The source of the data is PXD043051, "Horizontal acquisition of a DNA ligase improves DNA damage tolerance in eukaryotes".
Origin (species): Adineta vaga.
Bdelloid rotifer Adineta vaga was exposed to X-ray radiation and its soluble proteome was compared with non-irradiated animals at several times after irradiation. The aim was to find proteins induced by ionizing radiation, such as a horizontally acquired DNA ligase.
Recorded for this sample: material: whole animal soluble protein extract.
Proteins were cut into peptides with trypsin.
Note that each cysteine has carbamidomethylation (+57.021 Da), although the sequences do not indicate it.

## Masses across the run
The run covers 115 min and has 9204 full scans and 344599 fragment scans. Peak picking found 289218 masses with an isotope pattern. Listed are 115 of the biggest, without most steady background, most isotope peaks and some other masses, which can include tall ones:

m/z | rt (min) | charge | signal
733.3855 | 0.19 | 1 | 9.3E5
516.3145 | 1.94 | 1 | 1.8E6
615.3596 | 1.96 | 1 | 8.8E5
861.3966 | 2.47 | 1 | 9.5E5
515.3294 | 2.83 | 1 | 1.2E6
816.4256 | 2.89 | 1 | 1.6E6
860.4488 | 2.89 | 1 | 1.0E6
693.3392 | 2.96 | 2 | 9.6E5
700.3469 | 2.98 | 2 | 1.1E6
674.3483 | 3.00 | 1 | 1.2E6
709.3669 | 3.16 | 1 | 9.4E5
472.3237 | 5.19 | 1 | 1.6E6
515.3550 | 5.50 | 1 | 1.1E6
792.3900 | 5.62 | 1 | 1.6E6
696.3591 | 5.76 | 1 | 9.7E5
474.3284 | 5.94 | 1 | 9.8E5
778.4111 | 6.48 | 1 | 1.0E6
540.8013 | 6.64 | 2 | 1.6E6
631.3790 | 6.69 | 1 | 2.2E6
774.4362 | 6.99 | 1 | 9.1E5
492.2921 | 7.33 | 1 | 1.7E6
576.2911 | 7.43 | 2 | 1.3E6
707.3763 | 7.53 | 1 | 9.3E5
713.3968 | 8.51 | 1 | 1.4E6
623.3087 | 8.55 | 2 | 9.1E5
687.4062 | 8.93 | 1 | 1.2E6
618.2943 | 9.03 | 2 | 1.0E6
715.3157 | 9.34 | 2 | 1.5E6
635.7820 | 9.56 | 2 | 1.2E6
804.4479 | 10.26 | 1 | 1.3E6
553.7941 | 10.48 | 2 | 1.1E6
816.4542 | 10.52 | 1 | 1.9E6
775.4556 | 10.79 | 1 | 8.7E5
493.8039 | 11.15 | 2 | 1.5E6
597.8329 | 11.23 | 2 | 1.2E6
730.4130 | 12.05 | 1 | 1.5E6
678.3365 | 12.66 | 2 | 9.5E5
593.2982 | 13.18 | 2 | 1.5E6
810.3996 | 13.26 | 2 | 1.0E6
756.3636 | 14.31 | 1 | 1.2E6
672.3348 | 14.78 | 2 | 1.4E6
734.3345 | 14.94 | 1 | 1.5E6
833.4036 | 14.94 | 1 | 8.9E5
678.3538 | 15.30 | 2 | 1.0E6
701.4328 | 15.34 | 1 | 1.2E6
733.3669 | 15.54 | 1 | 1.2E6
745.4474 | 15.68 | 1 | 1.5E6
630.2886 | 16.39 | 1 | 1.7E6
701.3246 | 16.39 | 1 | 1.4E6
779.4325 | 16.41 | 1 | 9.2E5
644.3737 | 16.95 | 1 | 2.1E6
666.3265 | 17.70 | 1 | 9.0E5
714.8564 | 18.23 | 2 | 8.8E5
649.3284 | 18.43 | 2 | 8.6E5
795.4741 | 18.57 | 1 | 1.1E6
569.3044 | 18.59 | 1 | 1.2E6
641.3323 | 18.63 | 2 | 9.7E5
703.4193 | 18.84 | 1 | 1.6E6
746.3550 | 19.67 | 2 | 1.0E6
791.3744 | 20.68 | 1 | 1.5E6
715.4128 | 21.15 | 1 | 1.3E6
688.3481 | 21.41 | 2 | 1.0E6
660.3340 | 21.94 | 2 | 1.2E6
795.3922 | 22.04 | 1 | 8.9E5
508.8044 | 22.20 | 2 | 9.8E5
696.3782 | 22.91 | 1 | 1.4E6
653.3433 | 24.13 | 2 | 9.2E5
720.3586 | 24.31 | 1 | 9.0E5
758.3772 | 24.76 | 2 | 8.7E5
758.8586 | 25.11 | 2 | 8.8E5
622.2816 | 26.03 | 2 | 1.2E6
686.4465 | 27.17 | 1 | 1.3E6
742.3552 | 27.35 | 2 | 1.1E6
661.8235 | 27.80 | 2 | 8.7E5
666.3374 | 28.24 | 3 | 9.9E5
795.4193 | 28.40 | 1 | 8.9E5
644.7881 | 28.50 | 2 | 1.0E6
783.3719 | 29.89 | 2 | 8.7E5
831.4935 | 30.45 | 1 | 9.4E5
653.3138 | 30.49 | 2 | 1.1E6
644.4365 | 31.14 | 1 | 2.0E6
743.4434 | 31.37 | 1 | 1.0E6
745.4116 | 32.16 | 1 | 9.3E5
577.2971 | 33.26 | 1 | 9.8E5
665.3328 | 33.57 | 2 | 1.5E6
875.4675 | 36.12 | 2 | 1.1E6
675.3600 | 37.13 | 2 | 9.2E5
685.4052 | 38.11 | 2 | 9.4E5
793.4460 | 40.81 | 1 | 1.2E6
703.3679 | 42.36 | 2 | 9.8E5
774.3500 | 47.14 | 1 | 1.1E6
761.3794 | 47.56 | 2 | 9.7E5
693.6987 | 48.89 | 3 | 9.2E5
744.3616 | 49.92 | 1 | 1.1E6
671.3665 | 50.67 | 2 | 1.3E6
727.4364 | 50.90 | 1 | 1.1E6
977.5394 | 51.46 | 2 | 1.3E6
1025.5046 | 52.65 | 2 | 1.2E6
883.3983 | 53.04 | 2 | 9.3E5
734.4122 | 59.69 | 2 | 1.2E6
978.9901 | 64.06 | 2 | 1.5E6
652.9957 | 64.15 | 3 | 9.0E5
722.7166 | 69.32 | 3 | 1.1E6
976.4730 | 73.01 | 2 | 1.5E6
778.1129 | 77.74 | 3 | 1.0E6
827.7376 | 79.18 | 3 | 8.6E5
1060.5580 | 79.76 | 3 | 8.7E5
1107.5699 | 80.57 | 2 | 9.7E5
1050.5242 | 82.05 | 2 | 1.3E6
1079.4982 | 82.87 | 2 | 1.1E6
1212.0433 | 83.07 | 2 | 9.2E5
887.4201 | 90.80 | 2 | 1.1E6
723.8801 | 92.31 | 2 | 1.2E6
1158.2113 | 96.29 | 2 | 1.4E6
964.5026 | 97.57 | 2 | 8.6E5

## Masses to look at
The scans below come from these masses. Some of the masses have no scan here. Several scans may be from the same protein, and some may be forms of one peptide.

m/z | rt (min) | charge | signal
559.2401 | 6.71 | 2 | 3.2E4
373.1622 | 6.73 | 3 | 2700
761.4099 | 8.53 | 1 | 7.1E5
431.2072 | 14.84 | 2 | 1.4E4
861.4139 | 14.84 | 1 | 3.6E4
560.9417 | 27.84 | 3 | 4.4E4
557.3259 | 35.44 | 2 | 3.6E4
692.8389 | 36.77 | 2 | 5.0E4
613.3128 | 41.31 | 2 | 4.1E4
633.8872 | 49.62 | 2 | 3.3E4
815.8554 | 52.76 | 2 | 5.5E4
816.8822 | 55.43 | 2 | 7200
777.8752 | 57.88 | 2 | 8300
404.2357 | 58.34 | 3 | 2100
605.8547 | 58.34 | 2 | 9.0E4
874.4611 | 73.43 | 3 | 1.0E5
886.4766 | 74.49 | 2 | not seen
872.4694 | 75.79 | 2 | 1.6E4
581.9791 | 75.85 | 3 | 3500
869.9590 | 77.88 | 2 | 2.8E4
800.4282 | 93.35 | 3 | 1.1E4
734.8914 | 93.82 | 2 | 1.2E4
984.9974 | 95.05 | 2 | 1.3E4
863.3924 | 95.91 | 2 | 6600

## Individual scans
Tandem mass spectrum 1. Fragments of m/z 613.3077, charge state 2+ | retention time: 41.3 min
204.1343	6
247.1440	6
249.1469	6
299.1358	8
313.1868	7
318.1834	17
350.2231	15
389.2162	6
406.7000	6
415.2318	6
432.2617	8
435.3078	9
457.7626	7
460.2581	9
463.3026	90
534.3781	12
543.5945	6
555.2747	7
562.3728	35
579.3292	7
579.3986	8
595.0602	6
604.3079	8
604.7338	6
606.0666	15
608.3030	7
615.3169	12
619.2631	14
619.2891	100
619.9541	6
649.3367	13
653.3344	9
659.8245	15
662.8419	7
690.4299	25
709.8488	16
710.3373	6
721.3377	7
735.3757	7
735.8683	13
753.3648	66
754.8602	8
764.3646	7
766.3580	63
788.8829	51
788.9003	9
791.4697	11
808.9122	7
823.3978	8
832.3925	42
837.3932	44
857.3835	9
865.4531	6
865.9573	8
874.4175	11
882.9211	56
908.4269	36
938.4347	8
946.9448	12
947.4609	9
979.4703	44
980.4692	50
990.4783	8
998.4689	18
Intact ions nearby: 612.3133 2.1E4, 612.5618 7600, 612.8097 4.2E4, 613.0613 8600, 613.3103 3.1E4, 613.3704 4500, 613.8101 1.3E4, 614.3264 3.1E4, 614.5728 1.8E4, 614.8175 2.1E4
What each peak is: y2 at 204.13, y6 at 619.29, y7 at 766.36, y8 at 837.39, y9 at 908.43, y10 at 979.47, b2 at 247.14, b3 at 318.18, b4 at 389.22, b5 at 460.26, a5 at 432.26, parent-H2O++ at 604.31, VAAA internal at 313.19, y10 isotope at 980.47
Sequence: FVAAAFPSACGK (99%)
From: a variant or close relative of phosphoenolpyruvate carboxykinase (GTP) (EDS130_LOCUS1689, A0A813NTJ3, Adineta ricciae)

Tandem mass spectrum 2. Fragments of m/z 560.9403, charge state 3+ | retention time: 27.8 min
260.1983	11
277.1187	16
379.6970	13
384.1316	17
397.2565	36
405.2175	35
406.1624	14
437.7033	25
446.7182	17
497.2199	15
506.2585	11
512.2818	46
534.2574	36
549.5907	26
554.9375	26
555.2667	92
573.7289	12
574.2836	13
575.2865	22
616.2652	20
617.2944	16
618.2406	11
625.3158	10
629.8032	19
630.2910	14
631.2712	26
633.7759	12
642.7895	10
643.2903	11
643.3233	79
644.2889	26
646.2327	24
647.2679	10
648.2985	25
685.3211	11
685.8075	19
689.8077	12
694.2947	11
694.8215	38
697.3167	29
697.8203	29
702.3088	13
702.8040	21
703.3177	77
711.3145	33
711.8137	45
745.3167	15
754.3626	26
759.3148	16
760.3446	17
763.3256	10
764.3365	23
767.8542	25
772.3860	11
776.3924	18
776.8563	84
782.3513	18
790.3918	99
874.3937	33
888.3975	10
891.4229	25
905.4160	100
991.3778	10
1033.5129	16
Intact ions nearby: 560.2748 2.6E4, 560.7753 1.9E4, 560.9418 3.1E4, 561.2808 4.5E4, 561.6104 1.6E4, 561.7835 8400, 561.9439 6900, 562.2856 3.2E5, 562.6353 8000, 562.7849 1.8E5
What each peak is: y2 at 260.20, y3 at 397.26, y4 at 512.28, y5 at 643.32, y6 at 790.39, y11++ at 703.32, y12++ at 776.86, b7 at 891.42, b10++ at 642.79, b11++ at 711.31, b12++ at 767.85, y5-H2O at 625.32, y6-H2O at 772.39, y11-NH3++ at 694.82, b5-H2O at 616.27, b7-NH3 at 874.39, b7-NH3++ at 437.70, b10-H2O++ at 633.78, b11-H2O++ at 702.31, b11-NH3++ at 702.80, parent-H2O+++ at 554.94, parent-NH3+++ at 555.27, EF internal at 277.12, MDH internal at 384.13, MDHI internal at 497.22, b10++ isotope at 643.29, b11++ isotope at 711.81
Sequence: KFDENKEFMDHIK (98%)
From: Uncharacterized protein (EDS130_LOCUS2371, A0A813PBA3, Adineta ricciae)

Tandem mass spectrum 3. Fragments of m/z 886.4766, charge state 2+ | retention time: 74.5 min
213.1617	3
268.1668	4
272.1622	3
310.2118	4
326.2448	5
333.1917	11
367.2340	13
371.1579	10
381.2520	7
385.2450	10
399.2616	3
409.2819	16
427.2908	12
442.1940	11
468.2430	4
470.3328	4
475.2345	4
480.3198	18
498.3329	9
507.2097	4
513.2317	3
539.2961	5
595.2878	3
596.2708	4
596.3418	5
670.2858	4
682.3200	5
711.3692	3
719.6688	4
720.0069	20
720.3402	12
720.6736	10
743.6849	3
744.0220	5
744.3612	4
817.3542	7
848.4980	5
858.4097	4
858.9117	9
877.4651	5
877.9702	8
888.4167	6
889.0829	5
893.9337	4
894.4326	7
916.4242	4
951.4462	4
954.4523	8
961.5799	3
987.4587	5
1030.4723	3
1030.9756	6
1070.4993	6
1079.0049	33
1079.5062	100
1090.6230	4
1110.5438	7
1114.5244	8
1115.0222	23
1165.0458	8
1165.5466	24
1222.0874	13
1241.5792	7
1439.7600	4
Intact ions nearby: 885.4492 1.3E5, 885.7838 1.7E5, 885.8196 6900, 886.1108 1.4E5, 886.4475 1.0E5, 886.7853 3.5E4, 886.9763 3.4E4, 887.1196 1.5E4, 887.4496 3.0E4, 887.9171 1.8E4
What each peak is: y2 at 333.19, y4 at 595.29, y5 at 682.32, b5 at 539.30, b8 at 848.50, b9 at 961.58, b10 at 1090.62, b13 at 1439.76, b13-H2O++ at 711.37, parent-H2O++ at 877.47, parent-H2O++ isotope at 877.97
Sequence: RPEGVPLVIESFDWK (90%)
From: a variant or close relative of phosphoenolpyruvate carboxykinase (GTP) (EDS130_LOCUS1689, A0A813NTJ3, Adineta ricciae)

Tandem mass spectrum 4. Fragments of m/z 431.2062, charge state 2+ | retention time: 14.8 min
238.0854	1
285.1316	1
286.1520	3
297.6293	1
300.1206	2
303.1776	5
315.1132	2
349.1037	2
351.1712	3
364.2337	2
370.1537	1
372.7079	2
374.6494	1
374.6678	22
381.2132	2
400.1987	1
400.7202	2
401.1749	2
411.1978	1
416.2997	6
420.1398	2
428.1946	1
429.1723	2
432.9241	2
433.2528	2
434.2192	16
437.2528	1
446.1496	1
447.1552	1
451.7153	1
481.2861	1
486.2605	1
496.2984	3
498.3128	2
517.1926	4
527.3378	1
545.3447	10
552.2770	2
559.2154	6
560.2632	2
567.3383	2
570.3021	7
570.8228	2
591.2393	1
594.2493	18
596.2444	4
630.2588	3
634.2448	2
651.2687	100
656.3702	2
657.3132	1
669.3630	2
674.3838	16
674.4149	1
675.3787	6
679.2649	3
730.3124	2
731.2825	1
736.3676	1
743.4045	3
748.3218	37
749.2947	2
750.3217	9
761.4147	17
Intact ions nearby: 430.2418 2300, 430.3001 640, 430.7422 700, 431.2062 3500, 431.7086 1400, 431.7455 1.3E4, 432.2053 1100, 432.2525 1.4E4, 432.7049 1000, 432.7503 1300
What each peak is: y3 at 303.18, y4 at 434.22, y5 at 594.25, y5++ at 297.63, y6 at 651.27, y7 at 748.32, y7++ at 374.67, b4 at 428.19, y3-NH3 at 286.15, y6-NH3 at 634.24, a4 at 400.20, PGC internal at 315.11, GCMA internal at 420.14, PGCM internal at 446.15, PGCMA internal at 517.19
Sequence: LPGCMAGR (90%)
From: a variant or close relative of phosphoenolpyruvate carboxykinase (GTP) (EDS130_LOCUS1689, A0A813NTJ3, Adineta ricciae)

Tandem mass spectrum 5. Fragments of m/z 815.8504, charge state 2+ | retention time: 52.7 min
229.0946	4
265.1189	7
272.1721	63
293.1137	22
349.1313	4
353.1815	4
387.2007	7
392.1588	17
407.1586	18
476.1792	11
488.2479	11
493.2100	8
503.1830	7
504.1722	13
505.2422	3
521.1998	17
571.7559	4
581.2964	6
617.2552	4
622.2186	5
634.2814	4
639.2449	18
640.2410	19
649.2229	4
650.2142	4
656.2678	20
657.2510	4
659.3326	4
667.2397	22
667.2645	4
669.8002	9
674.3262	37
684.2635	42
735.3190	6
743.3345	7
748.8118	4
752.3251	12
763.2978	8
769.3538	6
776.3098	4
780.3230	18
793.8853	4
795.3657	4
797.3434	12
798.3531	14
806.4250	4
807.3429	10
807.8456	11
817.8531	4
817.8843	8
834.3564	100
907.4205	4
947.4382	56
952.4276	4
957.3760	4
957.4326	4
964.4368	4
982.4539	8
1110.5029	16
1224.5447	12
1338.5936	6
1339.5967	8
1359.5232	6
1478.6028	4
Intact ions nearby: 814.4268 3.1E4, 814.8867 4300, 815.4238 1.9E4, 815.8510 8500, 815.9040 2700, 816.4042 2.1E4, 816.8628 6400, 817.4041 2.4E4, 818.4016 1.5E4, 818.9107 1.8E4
What each peak is: y2 at 272.17, y3 at 387.20, y4 at 488.25, y5 at 674.33, y6 at 834.36, y7 at 947.44, y8 at 1110.50, y9 at 1224.54, y10 at 1338.59, y10++ at 669.80, b2 at 293.11, b3 at 407.16, b4 at 521.20, b5 at 684.26, b6 at 797.34, b7 at 957.38, b10 at 1359.52, b4-H2O at 503.18, b4-NH3 at 504.17, b5-NH3 at 667.24, b6-NH3 at 780.32, a2 at 265.12, a5 at 656.27, a6 at 769.35, parent-NH3++ at 807.34, NN internal at 229.09, NNY internal at 392.16, NNYI internal at 505.24, parent-NH3++ isotope at 807.85, y10 isotope at 1339.60
Sequence: YENNYICWTDPR (99%)
From: a variant or close relative of phosphoenolpyruvate carboxykinase (GTP) (EDS130_LOCUS1689, A0A813NTJ3, Adineta ricciae)

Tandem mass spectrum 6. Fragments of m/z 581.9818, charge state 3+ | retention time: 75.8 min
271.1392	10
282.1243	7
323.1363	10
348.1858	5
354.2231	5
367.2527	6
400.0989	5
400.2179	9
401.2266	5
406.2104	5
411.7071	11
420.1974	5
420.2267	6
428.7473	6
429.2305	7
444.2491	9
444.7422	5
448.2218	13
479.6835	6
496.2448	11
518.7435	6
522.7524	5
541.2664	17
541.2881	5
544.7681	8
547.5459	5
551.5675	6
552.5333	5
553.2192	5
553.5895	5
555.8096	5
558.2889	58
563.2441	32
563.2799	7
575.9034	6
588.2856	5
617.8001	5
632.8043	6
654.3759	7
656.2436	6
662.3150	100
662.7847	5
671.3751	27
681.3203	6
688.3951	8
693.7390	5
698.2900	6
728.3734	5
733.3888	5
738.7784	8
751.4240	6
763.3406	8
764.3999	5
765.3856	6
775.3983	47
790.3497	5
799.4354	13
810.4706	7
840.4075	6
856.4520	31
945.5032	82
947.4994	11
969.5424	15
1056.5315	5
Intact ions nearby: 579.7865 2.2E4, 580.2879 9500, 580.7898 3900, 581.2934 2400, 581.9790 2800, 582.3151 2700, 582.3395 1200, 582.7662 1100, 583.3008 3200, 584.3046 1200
What each peak is: y3 at 448.22, y4 at 563.24, y4++ at 282.12, y5 at 662.32, y6 at 775.40, y7++ at 444.74, y8 at 945.50, b4 at 444.25, b5 at 558.29, b6 at 671.38, b7 at 799.44, b7++ at 400.22, b8 at 856.45, b9 at 969.54, y9-NH3 at 1056.53, b5-NH3 at 541.27, b5-NH3++ at 271.14, b13-NH3++ at 733.39
Sequence: KDSINLQGLIVDWDK (98%)
From: a variant or close relative of phosphoenolpyruvate carboxykinase (GTP) (EDS130_LOCUS1689, A0A813NTJ3, Adineta ricciae)

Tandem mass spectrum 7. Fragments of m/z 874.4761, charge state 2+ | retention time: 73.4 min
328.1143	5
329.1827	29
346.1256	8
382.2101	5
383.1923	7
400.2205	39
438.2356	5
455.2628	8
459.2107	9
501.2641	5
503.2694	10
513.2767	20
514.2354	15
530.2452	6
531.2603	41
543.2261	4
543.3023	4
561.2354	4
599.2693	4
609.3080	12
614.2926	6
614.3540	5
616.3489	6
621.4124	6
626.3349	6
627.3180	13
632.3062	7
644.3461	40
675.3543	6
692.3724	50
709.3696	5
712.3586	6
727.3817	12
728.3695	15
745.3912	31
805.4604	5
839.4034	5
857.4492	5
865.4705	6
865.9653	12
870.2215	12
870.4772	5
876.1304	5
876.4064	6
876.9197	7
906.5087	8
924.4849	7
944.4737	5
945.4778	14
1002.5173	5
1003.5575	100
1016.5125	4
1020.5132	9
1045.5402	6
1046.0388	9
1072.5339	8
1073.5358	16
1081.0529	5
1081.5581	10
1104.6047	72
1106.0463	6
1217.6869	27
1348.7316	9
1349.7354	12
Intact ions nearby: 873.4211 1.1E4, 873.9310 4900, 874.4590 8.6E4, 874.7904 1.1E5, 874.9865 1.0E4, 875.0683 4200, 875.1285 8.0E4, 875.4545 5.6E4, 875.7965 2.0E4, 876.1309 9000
What each peak is: y6 at 692.37, y7 at 805.46, y8 at 906.51, y9 at 1003.56, y10 at 1104.60, y11 at 1217.69, y12 at 1348.73, b3 at 329.18, b4 at 400.22, b5 at 531.26, b6 at 644.35, b7 at 745.39, y6-NH3 at 675.35, b4-H2O at 382.21, b4-NH3 at 383.19, b5-NH3 at 514.24, b6-H2O at 626.33, b6-NH3 at 627.32, b7-H2O at 727.38, b7-NH3 at 728.37, a6 at 616.35, parent-H2O++ at 865.47, parent-NH3++ at 865.97, y12 isotope at 1349.74
Sequence: TNLAMLTPTLPGYTVR (50%); else TNLAMLTPTIPGYTVR (50%)
From: a variant or close relative of phosphoenolpyruvate carboxykinase (GTP) (EDS130_LOCUS1689, A0A813NTJ3, Adineta ricciae)

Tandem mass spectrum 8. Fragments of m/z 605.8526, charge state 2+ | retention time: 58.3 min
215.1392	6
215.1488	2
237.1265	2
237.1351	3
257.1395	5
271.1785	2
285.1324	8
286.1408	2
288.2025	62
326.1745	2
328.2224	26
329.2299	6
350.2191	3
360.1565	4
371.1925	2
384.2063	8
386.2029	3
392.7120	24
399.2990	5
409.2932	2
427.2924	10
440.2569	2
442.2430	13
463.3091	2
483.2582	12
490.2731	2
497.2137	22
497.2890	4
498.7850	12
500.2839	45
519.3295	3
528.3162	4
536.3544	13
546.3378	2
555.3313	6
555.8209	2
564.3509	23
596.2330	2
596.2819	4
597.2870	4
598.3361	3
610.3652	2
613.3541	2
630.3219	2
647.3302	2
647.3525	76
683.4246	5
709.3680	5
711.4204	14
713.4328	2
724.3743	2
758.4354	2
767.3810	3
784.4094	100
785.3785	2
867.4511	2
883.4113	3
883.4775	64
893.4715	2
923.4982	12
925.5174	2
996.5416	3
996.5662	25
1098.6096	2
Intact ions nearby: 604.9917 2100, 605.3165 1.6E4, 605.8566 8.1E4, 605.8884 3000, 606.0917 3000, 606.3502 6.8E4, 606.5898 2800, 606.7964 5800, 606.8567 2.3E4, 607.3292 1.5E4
What each peak is: y2 at 288.20, y4 at 500.28, y5 at 647.35, y6 at 784.41, y6++ at 392.71, y7 at 883.48, y7++ at 442.24, y8 at 996.57, y8++ at 498.79, y9++ at 555.33, b2 at 215.14, b3 at 328.22, b4 at 427.29, b5 at 564.35, b6 at 711.42, b8 at 923.50, y2-NH3 at 271.18, y3-NH3 at 386.20, y4-NH3 at 483.26, y5-NH3 at 630.32, y6-NH3 at 767.38, y8-NH3++ at 490.27, b5-H2O at 546.34, a4 at 399.30, a5 at 536.35, a6 at 683.42, VH internal at 237.14, HF-CO internal at 257.14, HF internal at 285.13, IVH internal at 350.22, FPD internal at 360.16, VHF internal at 384.21, HFPD internal at 497.21, IVHF internal at 497.29
Sequence: TLIVHFPDIR (99%)
From: a variant or close relative of phosphoenolpyruvate carboxykinase (GTP) (EDS130_LOCUS1689, A0A813NTJ3, Adineta ricciae)

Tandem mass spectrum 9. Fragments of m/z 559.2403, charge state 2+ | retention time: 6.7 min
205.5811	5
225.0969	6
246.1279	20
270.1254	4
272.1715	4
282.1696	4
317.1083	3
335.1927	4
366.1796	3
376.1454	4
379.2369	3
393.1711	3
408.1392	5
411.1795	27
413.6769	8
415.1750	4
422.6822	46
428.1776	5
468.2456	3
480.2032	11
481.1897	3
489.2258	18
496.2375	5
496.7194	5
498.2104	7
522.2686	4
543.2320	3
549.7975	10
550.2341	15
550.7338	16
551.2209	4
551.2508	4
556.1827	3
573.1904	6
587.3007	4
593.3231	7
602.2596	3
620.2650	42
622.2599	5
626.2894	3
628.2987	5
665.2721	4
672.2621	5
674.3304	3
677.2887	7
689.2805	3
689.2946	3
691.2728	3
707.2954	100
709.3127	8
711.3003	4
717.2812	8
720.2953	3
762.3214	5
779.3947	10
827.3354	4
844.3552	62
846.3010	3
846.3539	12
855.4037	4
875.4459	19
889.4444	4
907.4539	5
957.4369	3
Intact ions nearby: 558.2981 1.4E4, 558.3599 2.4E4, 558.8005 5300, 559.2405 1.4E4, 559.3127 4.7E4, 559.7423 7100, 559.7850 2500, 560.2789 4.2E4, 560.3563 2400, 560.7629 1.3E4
What each peak is: y2 at 272.17, y4 at 489.23, y5 at 620.27, y6 at 707.30, y7 at 844.36, y7++ at 422.68, y8 at 957.44, b3 at 411.18, b4 at 498.21, b7 at 846.30, y3-NH3 at 415.18, y6-H2O at 689.28, y7-NH3 at 827.34, y7-H2O++ at 413.68, b3-H2O at 393.17, b4-H2O at 480.20, a2 at 246.13, parent-H2O++ at 550.23, HS internal at 225.10, parent-H2O++ isotope at 550.73
Sequence: CLHSMGCPR (99%)
From: a variant or close relative of phosphoenolpyruvate carboxykinase (GTP) (EDS130_LOCUS1689, A0A813NTJ3, Adineta ricciae)

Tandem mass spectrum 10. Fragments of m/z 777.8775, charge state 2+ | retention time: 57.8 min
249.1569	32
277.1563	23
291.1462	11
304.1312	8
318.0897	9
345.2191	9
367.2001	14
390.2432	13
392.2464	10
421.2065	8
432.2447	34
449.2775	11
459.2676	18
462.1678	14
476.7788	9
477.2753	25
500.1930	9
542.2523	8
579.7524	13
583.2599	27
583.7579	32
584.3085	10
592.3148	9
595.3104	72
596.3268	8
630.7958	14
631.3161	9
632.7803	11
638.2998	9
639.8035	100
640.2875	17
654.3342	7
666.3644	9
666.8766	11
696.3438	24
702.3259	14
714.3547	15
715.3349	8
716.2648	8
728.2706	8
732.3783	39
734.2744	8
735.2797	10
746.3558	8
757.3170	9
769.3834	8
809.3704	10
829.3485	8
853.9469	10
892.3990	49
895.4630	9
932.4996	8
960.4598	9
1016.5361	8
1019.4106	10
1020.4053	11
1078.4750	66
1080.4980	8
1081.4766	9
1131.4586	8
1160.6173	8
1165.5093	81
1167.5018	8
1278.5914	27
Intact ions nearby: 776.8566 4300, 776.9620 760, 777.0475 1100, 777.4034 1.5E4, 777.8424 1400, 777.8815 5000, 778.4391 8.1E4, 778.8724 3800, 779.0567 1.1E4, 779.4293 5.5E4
What each peak is: y4 at 432.24, y5 at 595.31, y6 at 732.38, y7 at 892.40, y8 at 1078.48, y9 at 1165.51, y9++ at 583.26, y10 at 1278.59, y10++ at 639.80, y11++ at 696.34, b2 at 277.16, b3 at 390.24, b4 at 477.28, y6-H2O at 714.35, y6-NH3 at 715.33, y10-H2O++ at 630.80, b4-H2O at 459.27, b10-H2O++ at 638.30, a2 at 249.16, a4 at 449.28, y9++ isotope at 583.76
Sequence: YLLSWCHYGLDK (99%)
From: Mitogen-activated protein kinase (EDS130_LOCUS23244, A0A814TMQ2, Adineta ricciae)

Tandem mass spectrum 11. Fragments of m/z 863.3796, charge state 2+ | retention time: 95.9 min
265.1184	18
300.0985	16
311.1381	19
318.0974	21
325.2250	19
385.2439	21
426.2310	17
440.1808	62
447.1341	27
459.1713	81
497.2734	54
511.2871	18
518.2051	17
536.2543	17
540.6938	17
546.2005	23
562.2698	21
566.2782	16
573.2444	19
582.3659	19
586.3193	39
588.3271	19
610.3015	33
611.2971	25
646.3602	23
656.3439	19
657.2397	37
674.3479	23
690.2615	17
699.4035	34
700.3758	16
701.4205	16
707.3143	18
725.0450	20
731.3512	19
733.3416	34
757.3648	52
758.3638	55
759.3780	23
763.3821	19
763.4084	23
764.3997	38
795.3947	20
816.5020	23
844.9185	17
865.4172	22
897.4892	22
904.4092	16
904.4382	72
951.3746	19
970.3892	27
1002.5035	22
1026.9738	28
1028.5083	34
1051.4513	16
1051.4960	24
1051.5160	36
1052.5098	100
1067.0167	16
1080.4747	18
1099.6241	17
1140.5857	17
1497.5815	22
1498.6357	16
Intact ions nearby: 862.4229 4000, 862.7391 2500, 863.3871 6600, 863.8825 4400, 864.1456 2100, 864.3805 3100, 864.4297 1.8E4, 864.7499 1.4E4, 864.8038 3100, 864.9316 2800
What each peak is: y5 at 610.30, y6 at 757.36, y7 at 904.44, y8 at 1051.52, b4 at 459.17, b5 at 546.20, b6-H2O at 657.24, b8-H2O at 951.37, a5 at 518.21, DDSE internal at 447.13
Sequence: DIDDSEFFFNAMFK (90%)
From: Small ribosomal subunit protein mS39 (KXQ929_LOCUS1258, A0A818KHF9, Adineta steineri)

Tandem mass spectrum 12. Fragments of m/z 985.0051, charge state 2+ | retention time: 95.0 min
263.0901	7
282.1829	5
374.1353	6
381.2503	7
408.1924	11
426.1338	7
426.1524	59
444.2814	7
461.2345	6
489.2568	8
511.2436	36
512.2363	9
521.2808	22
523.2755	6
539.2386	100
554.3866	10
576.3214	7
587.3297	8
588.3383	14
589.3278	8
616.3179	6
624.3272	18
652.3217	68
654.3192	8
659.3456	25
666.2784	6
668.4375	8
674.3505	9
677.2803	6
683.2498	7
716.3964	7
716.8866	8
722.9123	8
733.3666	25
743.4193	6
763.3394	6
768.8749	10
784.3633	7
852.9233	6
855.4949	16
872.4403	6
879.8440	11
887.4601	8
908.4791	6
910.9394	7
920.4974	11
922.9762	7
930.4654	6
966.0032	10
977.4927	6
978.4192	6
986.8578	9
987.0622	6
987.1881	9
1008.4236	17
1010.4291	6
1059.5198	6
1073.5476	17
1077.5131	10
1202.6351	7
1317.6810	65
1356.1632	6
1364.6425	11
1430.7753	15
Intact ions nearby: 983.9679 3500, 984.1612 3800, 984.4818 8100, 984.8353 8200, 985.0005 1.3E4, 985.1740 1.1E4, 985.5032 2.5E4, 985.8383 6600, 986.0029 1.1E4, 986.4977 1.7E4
What each peak is: y4 at 444.28, y6 at 588.34, y9 at 855.49, y11 at 1073.55, y13 at 1317.68, y13++ at 659.35, y14 at 1430.78, b2 at 263.09, b3 at 426.15, b4 at 539.24, b5 at 652.32, y12-H2O at 1202.64, a4 at 511.24, a5 at 624.33, MYII internal at 521.28
Sequence: MMYIIPFSMGPIGSPLSK (90%)
From: a variant or close relative of phosphoenolpyruvate carboxykinase (GTP) (EDS130_LOCUS1689, A0A813NTJ3, Adineta ricciae)

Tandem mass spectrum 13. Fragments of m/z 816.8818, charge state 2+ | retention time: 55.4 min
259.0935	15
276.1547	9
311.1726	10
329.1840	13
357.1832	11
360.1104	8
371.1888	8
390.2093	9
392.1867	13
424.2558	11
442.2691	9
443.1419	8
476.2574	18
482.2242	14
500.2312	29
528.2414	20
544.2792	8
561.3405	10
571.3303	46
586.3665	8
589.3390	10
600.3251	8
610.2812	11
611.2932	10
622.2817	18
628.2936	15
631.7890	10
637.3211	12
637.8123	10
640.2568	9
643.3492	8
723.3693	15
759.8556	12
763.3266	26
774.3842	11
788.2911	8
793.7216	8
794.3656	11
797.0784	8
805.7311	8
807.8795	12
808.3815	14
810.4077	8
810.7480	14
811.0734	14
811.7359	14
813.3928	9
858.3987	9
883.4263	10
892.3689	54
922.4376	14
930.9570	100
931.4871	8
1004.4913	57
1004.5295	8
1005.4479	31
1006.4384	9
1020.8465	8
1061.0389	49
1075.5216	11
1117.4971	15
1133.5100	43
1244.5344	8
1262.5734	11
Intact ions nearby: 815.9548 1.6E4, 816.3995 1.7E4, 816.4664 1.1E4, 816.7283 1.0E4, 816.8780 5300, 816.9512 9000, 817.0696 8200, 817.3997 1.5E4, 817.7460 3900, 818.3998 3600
What each peak is: y6 at 763.33, y7 at 892.37, y8 at 1005.45, y9 at 1133.51, b2 at 259.09, b4 at 500.23, b5 at 628.29, y10-NH3 at 1244.53, y10-H2O++ at 622.28, b4-H2O at 482.22, b5-H2O at 610.28, b6-H2O at 723.37
Sequence: EELQQLEEDDWAK (90%)
From: Protein Dr1 (EDS130_LOCUS15218, A0A814H920, Adineta ricciae)

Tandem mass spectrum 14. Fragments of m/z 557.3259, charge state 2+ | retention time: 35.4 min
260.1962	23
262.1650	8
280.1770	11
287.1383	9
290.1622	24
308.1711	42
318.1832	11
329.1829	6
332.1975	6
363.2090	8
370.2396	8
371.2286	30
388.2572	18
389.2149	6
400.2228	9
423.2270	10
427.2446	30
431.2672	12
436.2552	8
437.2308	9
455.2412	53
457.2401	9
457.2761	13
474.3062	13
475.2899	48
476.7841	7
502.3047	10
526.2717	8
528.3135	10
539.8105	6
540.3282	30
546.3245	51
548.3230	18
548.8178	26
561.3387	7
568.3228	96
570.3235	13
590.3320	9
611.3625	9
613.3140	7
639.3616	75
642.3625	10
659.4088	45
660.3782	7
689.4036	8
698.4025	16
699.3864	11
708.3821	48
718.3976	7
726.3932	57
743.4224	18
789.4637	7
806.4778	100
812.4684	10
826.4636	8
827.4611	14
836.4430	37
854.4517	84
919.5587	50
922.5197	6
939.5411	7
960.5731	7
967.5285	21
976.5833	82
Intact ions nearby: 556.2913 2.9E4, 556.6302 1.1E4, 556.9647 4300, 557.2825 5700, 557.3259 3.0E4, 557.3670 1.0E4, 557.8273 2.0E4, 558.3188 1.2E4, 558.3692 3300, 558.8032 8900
What each peak is: y2 at 260.20, y3 at 388.26, y4 at 475.29, y5 at 546.32, y6 at 659.41, y7 at 806.48, y8 at 919.56, y9 at 976.58, b3 at 308.17, b4 at 455.24, b5 at 568.32, b6 at 639.36, b7 at 726.39, b8 at 854.45, b9 at 967.53, y3-NH3 at 371.23, y4-H2O at 457.28, y5-H2O at 528.31, b3-H2O at 290.16, b4-H2O at 437.23, b7-H2O at 708.38, b8-H2O at 836.44, a3 at 280.18, a4 at 427.24, a5 at 540.33, a6 at 611.36, a7 at 698.40, a9 at 939.54, parent-H2O++ at 548.32, parent-NH3++ at 548.82, GIF internal at 318.18, SQL internal at 329.18, FLA internal at 332.20, GIFL internal at 431.27
Sequence: HGIFLASQLK (99%)
From: a variant or close relative of phosphoenolpyruvate carboxykinase (GTP) (EDS130_LOCUS1689, A0A813NTJ3, Adineta ricciae)

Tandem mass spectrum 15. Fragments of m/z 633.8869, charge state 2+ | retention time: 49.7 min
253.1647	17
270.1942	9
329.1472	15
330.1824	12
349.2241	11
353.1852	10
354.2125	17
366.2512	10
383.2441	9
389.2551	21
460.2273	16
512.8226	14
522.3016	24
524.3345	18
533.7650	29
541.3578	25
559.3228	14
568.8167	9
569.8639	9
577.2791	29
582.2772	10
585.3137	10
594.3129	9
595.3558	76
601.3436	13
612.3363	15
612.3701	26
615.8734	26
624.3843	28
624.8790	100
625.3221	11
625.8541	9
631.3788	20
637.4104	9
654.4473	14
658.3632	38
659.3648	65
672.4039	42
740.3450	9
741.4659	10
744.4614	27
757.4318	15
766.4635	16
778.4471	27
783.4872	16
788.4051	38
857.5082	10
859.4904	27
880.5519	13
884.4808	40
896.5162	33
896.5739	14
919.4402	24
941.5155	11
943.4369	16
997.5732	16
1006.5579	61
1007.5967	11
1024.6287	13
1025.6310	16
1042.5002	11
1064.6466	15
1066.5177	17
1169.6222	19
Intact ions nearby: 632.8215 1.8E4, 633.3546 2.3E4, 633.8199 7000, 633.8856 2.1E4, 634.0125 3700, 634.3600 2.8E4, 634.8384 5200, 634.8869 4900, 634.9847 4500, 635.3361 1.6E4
What each peak is: y5 at 559.32, y6 at 672.40, y8 at 884.48, y9 at 997.57, b2 at 270.19, b5 at 595.36, b8 at 896.52, y3-NH3 at 354.21, y10-NH3++ at 568.82, b2-NH3 at 253.16, b3-NH3 at 366.25, b7-NH3 at 778.45, parent-H2O++ at 624.88
Sequence: LRLPDLSTPVR (90%)
From: Uncharacterized protein (EDS130_LOCUS2371, A0A813PBA3, Adineta ricciae)

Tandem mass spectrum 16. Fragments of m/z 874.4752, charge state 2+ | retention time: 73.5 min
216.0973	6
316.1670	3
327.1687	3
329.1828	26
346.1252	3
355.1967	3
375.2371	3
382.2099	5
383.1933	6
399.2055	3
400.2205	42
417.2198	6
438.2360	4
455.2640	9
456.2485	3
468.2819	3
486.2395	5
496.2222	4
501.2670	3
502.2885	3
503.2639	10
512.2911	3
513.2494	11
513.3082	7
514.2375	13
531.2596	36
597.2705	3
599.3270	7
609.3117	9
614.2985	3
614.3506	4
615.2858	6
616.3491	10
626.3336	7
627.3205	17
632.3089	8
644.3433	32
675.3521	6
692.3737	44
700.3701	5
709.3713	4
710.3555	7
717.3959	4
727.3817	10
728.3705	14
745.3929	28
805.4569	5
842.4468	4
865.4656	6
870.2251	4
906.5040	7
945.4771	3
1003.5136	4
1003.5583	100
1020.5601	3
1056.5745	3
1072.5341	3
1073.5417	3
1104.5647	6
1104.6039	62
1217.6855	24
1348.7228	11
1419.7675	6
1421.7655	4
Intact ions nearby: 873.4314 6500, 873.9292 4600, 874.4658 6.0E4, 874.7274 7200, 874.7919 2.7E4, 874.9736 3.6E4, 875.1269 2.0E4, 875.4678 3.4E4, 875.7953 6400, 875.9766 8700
What each peak is: y3 at 375.24, y6 at 692.37, y7 at 805.46, y8 at 906.50, y9 at 1003.56, y9++ at 502.29, y10 at 1104.60, y11 at 1217.69, y12 at 1348.72, y13 at 1419.77, b2 at 216.10, b3 at 329.18, b4 at 400.22, b5 at 531.26, b6 at 644.34, b7 at 745.39, b8 at 842.45, b10 at 1056.57, y6-NH3 at 675.35, b4-H2O at 382.21, b4-NH3 at 383.19, b5-H2O at 513.25, b5-NH3 at 514.24, b6-H2O at 626.33, b6-NH3 at 627.32, b7-H2O at 727.38, b7-NH3 at 728.37, a5 at 503.26, a6 at 616.35, a7 at 717.40, parent-H2O++ at 865.47, LAM internal at 316.17, AMLT internal at 417.22
Sequence: TNLAMLTPTLPGYTVR (50%); else TNLAMLTPTIPGYTVR (50%)
From: a variant or close relative of phosphoenolpyruvate carboxykinase (GTP) (EDS130_LOCUS1689, A0A813NTJ3, Adineta ricciae)

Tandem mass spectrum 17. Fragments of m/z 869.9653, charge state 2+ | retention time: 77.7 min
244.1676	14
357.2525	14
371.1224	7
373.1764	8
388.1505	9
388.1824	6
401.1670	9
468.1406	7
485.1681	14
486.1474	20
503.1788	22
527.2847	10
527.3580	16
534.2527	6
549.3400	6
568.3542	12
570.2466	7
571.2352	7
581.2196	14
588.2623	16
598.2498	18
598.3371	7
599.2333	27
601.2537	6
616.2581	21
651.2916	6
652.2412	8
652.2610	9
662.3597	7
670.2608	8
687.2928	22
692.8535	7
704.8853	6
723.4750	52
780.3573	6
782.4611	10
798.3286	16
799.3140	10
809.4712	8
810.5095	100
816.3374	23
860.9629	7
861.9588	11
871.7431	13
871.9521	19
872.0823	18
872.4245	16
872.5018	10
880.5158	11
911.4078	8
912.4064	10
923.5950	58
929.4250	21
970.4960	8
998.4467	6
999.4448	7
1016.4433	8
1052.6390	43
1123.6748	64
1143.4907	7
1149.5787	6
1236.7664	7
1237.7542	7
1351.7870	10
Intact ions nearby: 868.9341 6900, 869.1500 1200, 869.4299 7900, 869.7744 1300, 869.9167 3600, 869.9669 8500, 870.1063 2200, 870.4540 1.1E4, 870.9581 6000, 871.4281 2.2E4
What each peak is: y2 at 244.17, y3 at 357.25, y5 at 527.36, y7 at 723.48, y8 at 810.51, b9 at 929.43, b10 at 1016.44, b9-H2O at 911.41, b9-NH3 at 912.41, b10-H2O at 998.45, b10-NH3 at 999.44, parent-H2O++ at 860.96
Sequence: TNGEDIAEVSPVGLLPK (90%)
From: a variant or close relative of phosphoenolpyruvate carboxykinase (GTP) (EDS130_LOCUS1689, A0A813NTJ3, Adineta ricciae)

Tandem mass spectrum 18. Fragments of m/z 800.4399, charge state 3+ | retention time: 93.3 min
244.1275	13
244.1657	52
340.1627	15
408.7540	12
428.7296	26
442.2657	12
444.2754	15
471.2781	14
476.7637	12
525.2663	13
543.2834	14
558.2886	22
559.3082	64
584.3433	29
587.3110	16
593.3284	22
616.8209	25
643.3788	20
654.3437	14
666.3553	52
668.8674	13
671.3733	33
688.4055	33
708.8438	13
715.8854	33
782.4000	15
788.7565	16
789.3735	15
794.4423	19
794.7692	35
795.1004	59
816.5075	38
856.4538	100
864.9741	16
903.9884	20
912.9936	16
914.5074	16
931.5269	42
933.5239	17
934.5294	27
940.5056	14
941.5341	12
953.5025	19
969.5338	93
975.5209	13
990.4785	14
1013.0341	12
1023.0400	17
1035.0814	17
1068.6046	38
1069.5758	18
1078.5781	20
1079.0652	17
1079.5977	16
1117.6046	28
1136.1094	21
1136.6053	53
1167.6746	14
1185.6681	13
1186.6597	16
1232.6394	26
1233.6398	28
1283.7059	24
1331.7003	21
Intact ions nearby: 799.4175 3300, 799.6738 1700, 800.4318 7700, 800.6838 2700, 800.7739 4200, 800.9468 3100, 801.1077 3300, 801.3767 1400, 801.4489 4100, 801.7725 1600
What each peak is: y2 at 244.17, y11 at 1331.70, y11++ at 666.36, y12++ at 715.89, y15++ at 864.97, y18++ at 1035.08, y20++ at 1136.11, b2 at 244.13, b5 at 558.29, b6 at 671.37, b8 at 856.45, b8++ at 428.73, b9 at 969.53, b10 at 1068.60, b19++ at 1078.58, y16-NH3++ at 912.99, b6-NH3 at 654.34, b7-NH3 at 782.40, b9-NH3++ at 476.76, b19-H2O++ at 1069.58, a6 at 643.38, parent-H2O+++ at 794.44, parent-NH3+++ at 794.77, parent-NH3+++ isotope at 795.10, y20++ isotope at 1136.61
Sequence: KDSINLQGLVIDWDKLMSVPK (50%); else KDSINLQGLIVDWDKLMSVPK (25%)

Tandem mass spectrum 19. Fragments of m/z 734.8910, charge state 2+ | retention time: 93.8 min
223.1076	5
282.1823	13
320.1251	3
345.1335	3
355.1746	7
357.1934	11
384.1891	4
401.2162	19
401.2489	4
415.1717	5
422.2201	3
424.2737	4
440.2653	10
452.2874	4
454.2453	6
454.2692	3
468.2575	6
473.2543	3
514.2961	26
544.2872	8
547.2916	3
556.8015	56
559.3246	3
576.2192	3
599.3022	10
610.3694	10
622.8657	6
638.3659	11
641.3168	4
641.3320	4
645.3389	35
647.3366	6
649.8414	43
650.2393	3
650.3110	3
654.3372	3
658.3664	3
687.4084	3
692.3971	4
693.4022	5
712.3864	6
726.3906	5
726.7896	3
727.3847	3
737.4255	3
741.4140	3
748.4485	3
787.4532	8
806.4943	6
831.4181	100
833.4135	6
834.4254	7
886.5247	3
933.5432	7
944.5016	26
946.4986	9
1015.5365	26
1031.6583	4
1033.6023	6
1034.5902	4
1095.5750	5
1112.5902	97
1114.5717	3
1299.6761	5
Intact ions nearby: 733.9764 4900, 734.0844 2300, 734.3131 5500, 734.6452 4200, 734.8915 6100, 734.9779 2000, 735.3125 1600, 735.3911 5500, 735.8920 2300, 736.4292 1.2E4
What each peak is: y3 at 401.22, y4 at 514.30, y5 at 645.34, y6 at 831.42, y7 at 944.50, y8 at 1015.54, y9 at 1112.59, y9++ at 556.80, y10++ at 649.84, b3 at 357.19, b4 at 454.25, b6 at 638.37, y3-NH3 at 384.19, y9-NH3 at 1095.58, y10-NH3++ at 641.33, a6 at 610.37, PAL internal at 282.18, WPA internal at 355.17, LWPA internal at 468.26, PALWM internal at 599.30, PALWML internal at 712.39
Sequence: GLWPALWMLPER (99%)
From: GH16 domain-containing protein (EDS130_LOCUS31285, A0A815F257, Adineta ricciae)

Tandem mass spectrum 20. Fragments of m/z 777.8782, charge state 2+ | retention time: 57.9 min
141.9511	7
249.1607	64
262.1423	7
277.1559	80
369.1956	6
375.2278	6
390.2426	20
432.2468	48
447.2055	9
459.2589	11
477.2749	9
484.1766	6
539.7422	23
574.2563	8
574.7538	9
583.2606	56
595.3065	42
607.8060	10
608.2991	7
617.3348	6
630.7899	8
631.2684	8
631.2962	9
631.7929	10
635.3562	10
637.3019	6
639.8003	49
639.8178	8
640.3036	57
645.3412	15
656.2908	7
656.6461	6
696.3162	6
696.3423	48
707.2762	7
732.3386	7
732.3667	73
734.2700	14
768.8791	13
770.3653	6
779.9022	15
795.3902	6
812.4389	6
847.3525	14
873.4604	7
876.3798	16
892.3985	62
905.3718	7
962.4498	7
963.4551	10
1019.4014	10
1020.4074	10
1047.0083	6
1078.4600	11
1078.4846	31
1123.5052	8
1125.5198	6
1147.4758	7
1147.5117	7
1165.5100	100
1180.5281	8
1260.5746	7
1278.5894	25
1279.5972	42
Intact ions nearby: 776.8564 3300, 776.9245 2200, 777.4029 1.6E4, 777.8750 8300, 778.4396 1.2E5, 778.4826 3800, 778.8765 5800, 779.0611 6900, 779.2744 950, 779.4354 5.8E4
Same precursor as scan 10 and at about the same time. Shared peaks include scan 10's y6, y7, y8, y9, y9++, y10, y10++ and y11++.
What each peak is: y2 at 262.14, y3 at 375.23, y4 at 432.25, y5 at 595.31, y6 at 732.37, y7 at 892.40, y8 at 1078.48, y8++ at 539.74, y9 at 1165.51, y9++ at 583.26, y10 at 1278.59, y10++ at 639.80, y11++ at 696.34, b2 at 277.16, b3 at 390.24, b4 at 477.27, b8 at 1123.51, b9 at 1180.53, y9-H2O at 1147.51, y9-H2O++ at 574.26, y9-NH3++ at 574.75, y10-H2O at 1260.57, y10-H2O++ at 630.79, y10-NH3++ at 631.30, b4-H2O at 459.26, b5-H2O at 645.34, a2 at 249.16, parent-H2O++ at 768.88, WCH internal at 484.18, y10-NH3++ isotope at 631.79, y10++ isotope at 640.30
Sequence: YLLSWCHYGLDK (99%)
From: Mitogen-activated protein kinase (EDS130_LOCUS23244, A0A814TMQ2, Adineta ricciae)

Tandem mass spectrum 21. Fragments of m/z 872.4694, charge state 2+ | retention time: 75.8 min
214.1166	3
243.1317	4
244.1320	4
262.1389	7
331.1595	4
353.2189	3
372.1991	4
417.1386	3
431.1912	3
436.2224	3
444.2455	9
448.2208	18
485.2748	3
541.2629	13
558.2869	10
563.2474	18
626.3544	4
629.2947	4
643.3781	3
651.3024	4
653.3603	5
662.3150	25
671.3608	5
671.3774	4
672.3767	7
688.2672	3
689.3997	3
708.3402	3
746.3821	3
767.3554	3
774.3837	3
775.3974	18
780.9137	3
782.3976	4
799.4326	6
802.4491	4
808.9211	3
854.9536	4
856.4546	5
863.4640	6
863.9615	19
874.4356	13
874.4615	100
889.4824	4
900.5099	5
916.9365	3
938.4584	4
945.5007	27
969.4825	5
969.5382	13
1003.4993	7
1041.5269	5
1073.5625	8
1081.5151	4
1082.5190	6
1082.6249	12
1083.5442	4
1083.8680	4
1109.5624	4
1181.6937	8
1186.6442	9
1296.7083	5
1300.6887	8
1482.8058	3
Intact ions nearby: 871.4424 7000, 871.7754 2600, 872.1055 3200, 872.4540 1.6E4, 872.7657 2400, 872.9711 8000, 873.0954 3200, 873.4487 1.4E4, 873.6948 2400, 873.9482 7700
Same neutral mass as scan 6, in a different charge state and at about the same time. Recurring here: scan 6's b7, b8, b9, y3, y4, y5, y6 and y8.
What each peak is: y2 at 262.14, y3 at 448.22, y4 at 563.25, y5 at 662.32, y6 at 775.40, y8 at 945.50, y9 at 1073.56, y10 at 1186.64, y11 at 1300.69, b2 at 244.13, b3 at 331.16, b4 at 444.25, b5 at 558.29, b6 at 671.38, b7 at 799.43, b8 at 856.45, b9 at 969.54, b9++ at 485.27, b10 at 1082.62, b11 at 1181.69, b12 at 1296.71, b13 at 1482.81, y3-NH3 at 431.19, b5-NH3 at 541.26, b6-H2O at 653.36, b7-NH3 at 782.40, a6 at 643.38, parent-H2O++ at 863.46, parent-NH3++ at 863.96, DWD internal at 417.14
Sequence: KDSINLQGLIVDWDK (99%)
From: a variant or close relative of phosphoenolpyruvate carboxykinase (GTP) (EDS130_LOCUS1689, A0A813NTJ3, Adineta ricciae)

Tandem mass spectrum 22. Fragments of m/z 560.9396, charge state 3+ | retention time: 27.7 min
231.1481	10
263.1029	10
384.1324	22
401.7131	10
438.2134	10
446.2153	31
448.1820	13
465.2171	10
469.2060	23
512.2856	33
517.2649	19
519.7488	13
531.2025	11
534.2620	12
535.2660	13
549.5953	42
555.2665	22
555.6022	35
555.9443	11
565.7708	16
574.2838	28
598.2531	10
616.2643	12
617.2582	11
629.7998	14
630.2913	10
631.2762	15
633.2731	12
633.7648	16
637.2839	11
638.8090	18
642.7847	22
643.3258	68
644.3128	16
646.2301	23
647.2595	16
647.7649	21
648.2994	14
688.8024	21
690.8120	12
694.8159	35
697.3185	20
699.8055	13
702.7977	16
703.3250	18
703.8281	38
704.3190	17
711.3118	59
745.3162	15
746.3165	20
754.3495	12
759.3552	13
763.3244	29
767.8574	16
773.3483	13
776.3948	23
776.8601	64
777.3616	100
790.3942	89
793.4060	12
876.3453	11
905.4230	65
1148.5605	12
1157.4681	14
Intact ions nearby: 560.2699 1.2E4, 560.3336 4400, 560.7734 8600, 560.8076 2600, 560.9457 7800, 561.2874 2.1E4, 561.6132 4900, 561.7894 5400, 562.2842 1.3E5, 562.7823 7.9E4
Same precursor as scan 2 and at about the same time. The peaks in common include that scan's b10++, b11++, b12++, y4, y5, y6, y11++ and y12++.
What each peak is: y4 at 512.29, y5 at 643.33, y6 at 790.39, y11++ at 703.33, y12++ at 776.86, b7++ at 446.22, b8++ at 519.75, b10++ at 642.78, b11++ at 711.31, b12++ at 767.86, y11-NH3++ at 694.82, b5-NH3 at 617.26, b11-NH3++ at 702.80, parent-NH3+++ at 555.27, MDH internal at 384.13, FMDH internal at 531.20, parent-NH3+++ isotope at 555.60, y12++ isotope at 777.36
Sequence: KFDENKEFMDHIK (98%)
From: Uncharacterized protein (EDS130_LOCUS2371, A0A813PBA3, Adineta ricciae)

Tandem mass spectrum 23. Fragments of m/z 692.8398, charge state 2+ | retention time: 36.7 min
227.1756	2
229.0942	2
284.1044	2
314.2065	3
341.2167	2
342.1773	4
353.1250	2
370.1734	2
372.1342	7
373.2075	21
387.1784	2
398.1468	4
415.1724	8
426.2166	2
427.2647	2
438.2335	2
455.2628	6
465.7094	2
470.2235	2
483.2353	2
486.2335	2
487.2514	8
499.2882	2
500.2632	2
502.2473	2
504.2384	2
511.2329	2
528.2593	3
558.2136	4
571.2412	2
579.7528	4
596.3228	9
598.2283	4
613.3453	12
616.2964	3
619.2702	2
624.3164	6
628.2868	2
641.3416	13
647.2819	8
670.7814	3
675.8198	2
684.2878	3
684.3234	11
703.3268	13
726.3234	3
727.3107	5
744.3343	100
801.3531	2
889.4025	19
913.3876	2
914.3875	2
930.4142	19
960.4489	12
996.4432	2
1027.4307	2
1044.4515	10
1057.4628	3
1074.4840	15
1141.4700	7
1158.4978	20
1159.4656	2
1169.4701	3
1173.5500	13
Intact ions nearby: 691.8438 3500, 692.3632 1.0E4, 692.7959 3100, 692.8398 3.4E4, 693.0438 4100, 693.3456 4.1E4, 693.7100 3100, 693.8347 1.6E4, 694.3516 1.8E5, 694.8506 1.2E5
What each peak is: y3 at 373.21, y4 at 487.25, y5 at 647.28, y6 at 744.33, y7 at 930.41, y7++ at 465.71, y8 at 1044.45, y9 at 1158.50, y9++ at 579.75, b2 at 227.18, b3 at 341.22, b4 at 455.26, b5 at 641.34, y4-NH3 at 470.22, y6-H2O at 726.32, y6-NH3 at 727.31, y7-NH3 at 913.39, y8-NH3 at 1027.43, y9-NH3 at 1141.47, y9-NH3++ at 571.24, b4-NH3 at 438.23, b5-NH3 at 624.32, a4 at 427.26, a5 at 613.35, parent-NH3++ at 684.32, NN internal at 229.09, INN internal at 342.18, PCN internal at 372.13, NNW internal at 415.17, INNW internal at 528.26, NWPC internal at 558.21, PCNPE internal at 598.23, y7-NH3 isotope at 914.39
Sequence: IINNWPCNPEK (99%)
From: a variant or close relative of phosphoenolpyruvate carboxykinase (GTP) (EDS130_LOCUS1689, A0A813NTJ3, Adineta ricciae)

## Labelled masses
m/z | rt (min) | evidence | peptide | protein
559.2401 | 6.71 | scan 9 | CLHSMGCPR | a variant or close relative of phosphoenolpyruvate carboxykinase (GTP) (A0A813NTJ3)
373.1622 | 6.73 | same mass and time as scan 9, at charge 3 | CLHSMGCPR | a variant or close relative of phosphoenolpyruvate carboxykinase (GTP) (A0A813NTJ3)
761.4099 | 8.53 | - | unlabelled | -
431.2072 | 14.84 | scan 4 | LPGCMAGR | a variant or close relative of phosphoenolpyruvate carboxykinase (GTP) (A0A813NTJ3)
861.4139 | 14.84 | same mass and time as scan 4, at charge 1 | LPGCMAGR | a variant or close relative of phosphoenolpyruvate carboxykinase (GTP) (A0A813NTJ3)
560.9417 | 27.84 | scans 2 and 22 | KFDENKEFMDHIK | Uncharacterized protein (A0A813PBA3)
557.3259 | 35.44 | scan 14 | HGIFLASQLK | a variant or close relative of phosphoenolpyruvate carboxykinase (GTP) (A0A813NTJ3)
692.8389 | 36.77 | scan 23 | IINNWPCNPEK | a variant or close relative of phosphoenolpyruvate carboxykinase (GTP) (A0A813NTJ3)
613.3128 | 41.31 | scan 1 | FVAAAFPSACGK | a variant or close relative of phosphoenolpyruvate carboxykinase (GTP) (A0A813NTJ3)
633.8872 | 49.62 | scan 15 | LRLPDLSTPVR | Uncharacterized protein (A0A813PBA3)
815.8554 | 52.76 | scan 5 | YENNYICWTDPR | a variant or close relative of phosphoenolpyruvate carboxykinase (GTP) (A0A813NTJ3)
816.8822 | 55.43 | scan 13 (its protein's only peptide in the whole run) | EELQQLEEDDWAK | Protein Dr1 (A0A814H920) (rests on one peptide)
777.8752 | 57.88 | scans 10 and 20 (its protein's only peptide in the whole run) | YLLSWCHYGLDK | Mitogen-activated protein kinase (A0A814TMQ2) (rests on one peptide)
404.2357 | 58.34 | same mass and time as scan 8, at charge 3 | TLIVHFPDIR | a variant or close relative of phosphoenolpyruvate carboxykinase (GTP) (A0A813NTJ3)
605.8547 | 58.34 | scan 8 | TLIVHFPDIR | a variant or close relative of phosphoenolpyruvate carboxykinase (GTP) (A0A813NTJ3)
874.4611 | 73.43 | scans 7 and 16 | TNLAMLTPTLPGYTVR (I or L uncertain) | a variant or close relative of phosphoenolpyruvate carboxykinase (GTP) (A0A813NTJ3)
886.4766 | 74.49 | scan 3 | RPEGVPLVIESFDWK | a variant or close relative of phosphoenolpyruvate carboxykinase (GTP) (A0A813NTJ3)
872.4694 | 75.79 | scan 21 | KDSINLQGLIVDWDK | a variant or close relative of phosphoenolpyruvate carboxykinase (GTP) (A0A813NTJ3)
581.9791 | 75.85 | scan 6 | KDSINLQGLIVDWDK | a variant or close relative of phosphoenolpyruvate carboxykinase (GTP) (A0A813NTJ3)
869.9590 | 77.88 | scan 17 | TNGEDIAEVSPVGLLPK | a variant or close relative of phosphoenolpyruvate carboxykinase (GTP) (A0A813NTJ3)
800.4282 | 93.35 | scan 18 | KDSINLQGLVIDWDKLMSVPK (only a guess) | -
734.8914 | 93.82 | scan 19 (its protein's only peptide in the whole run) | GLWPALWMLPER | GH16 domain-containing protein (A0A815F257) (rests on one peptide)
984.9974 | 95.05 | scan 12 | MMYIIPFSMGPIGSPLSK | a variant or close relative of phosphoenolpyruvate carboxykinase (GTP) (A0A813NTJ3)
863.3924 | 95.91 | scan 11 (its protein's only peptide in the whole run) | DIDDSEFFFNAMFK | Small ribosomal subunit protein mS39 (A0A818KHF9) (rests on one peptide)

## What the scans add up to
- Scans 1, 3, 4, 5, 6, 7, 8, 9, 12, 14, 16, 17, 21 and 23: 12 peptides of phosphoenolpyruvate carboxykinase (GTP) (EDS130_LOCUS1689, A0A813NTJ3, Adineta ricciae) or of its close relatives.
- Scans 2, 15 and 22: 2 peptides of Uncharacterized protein (EDS130_LOCUS2371, A0A813PBA3, Adineta ricciae). These scans cover residues 254-266 and 370-380 of its 443 residues.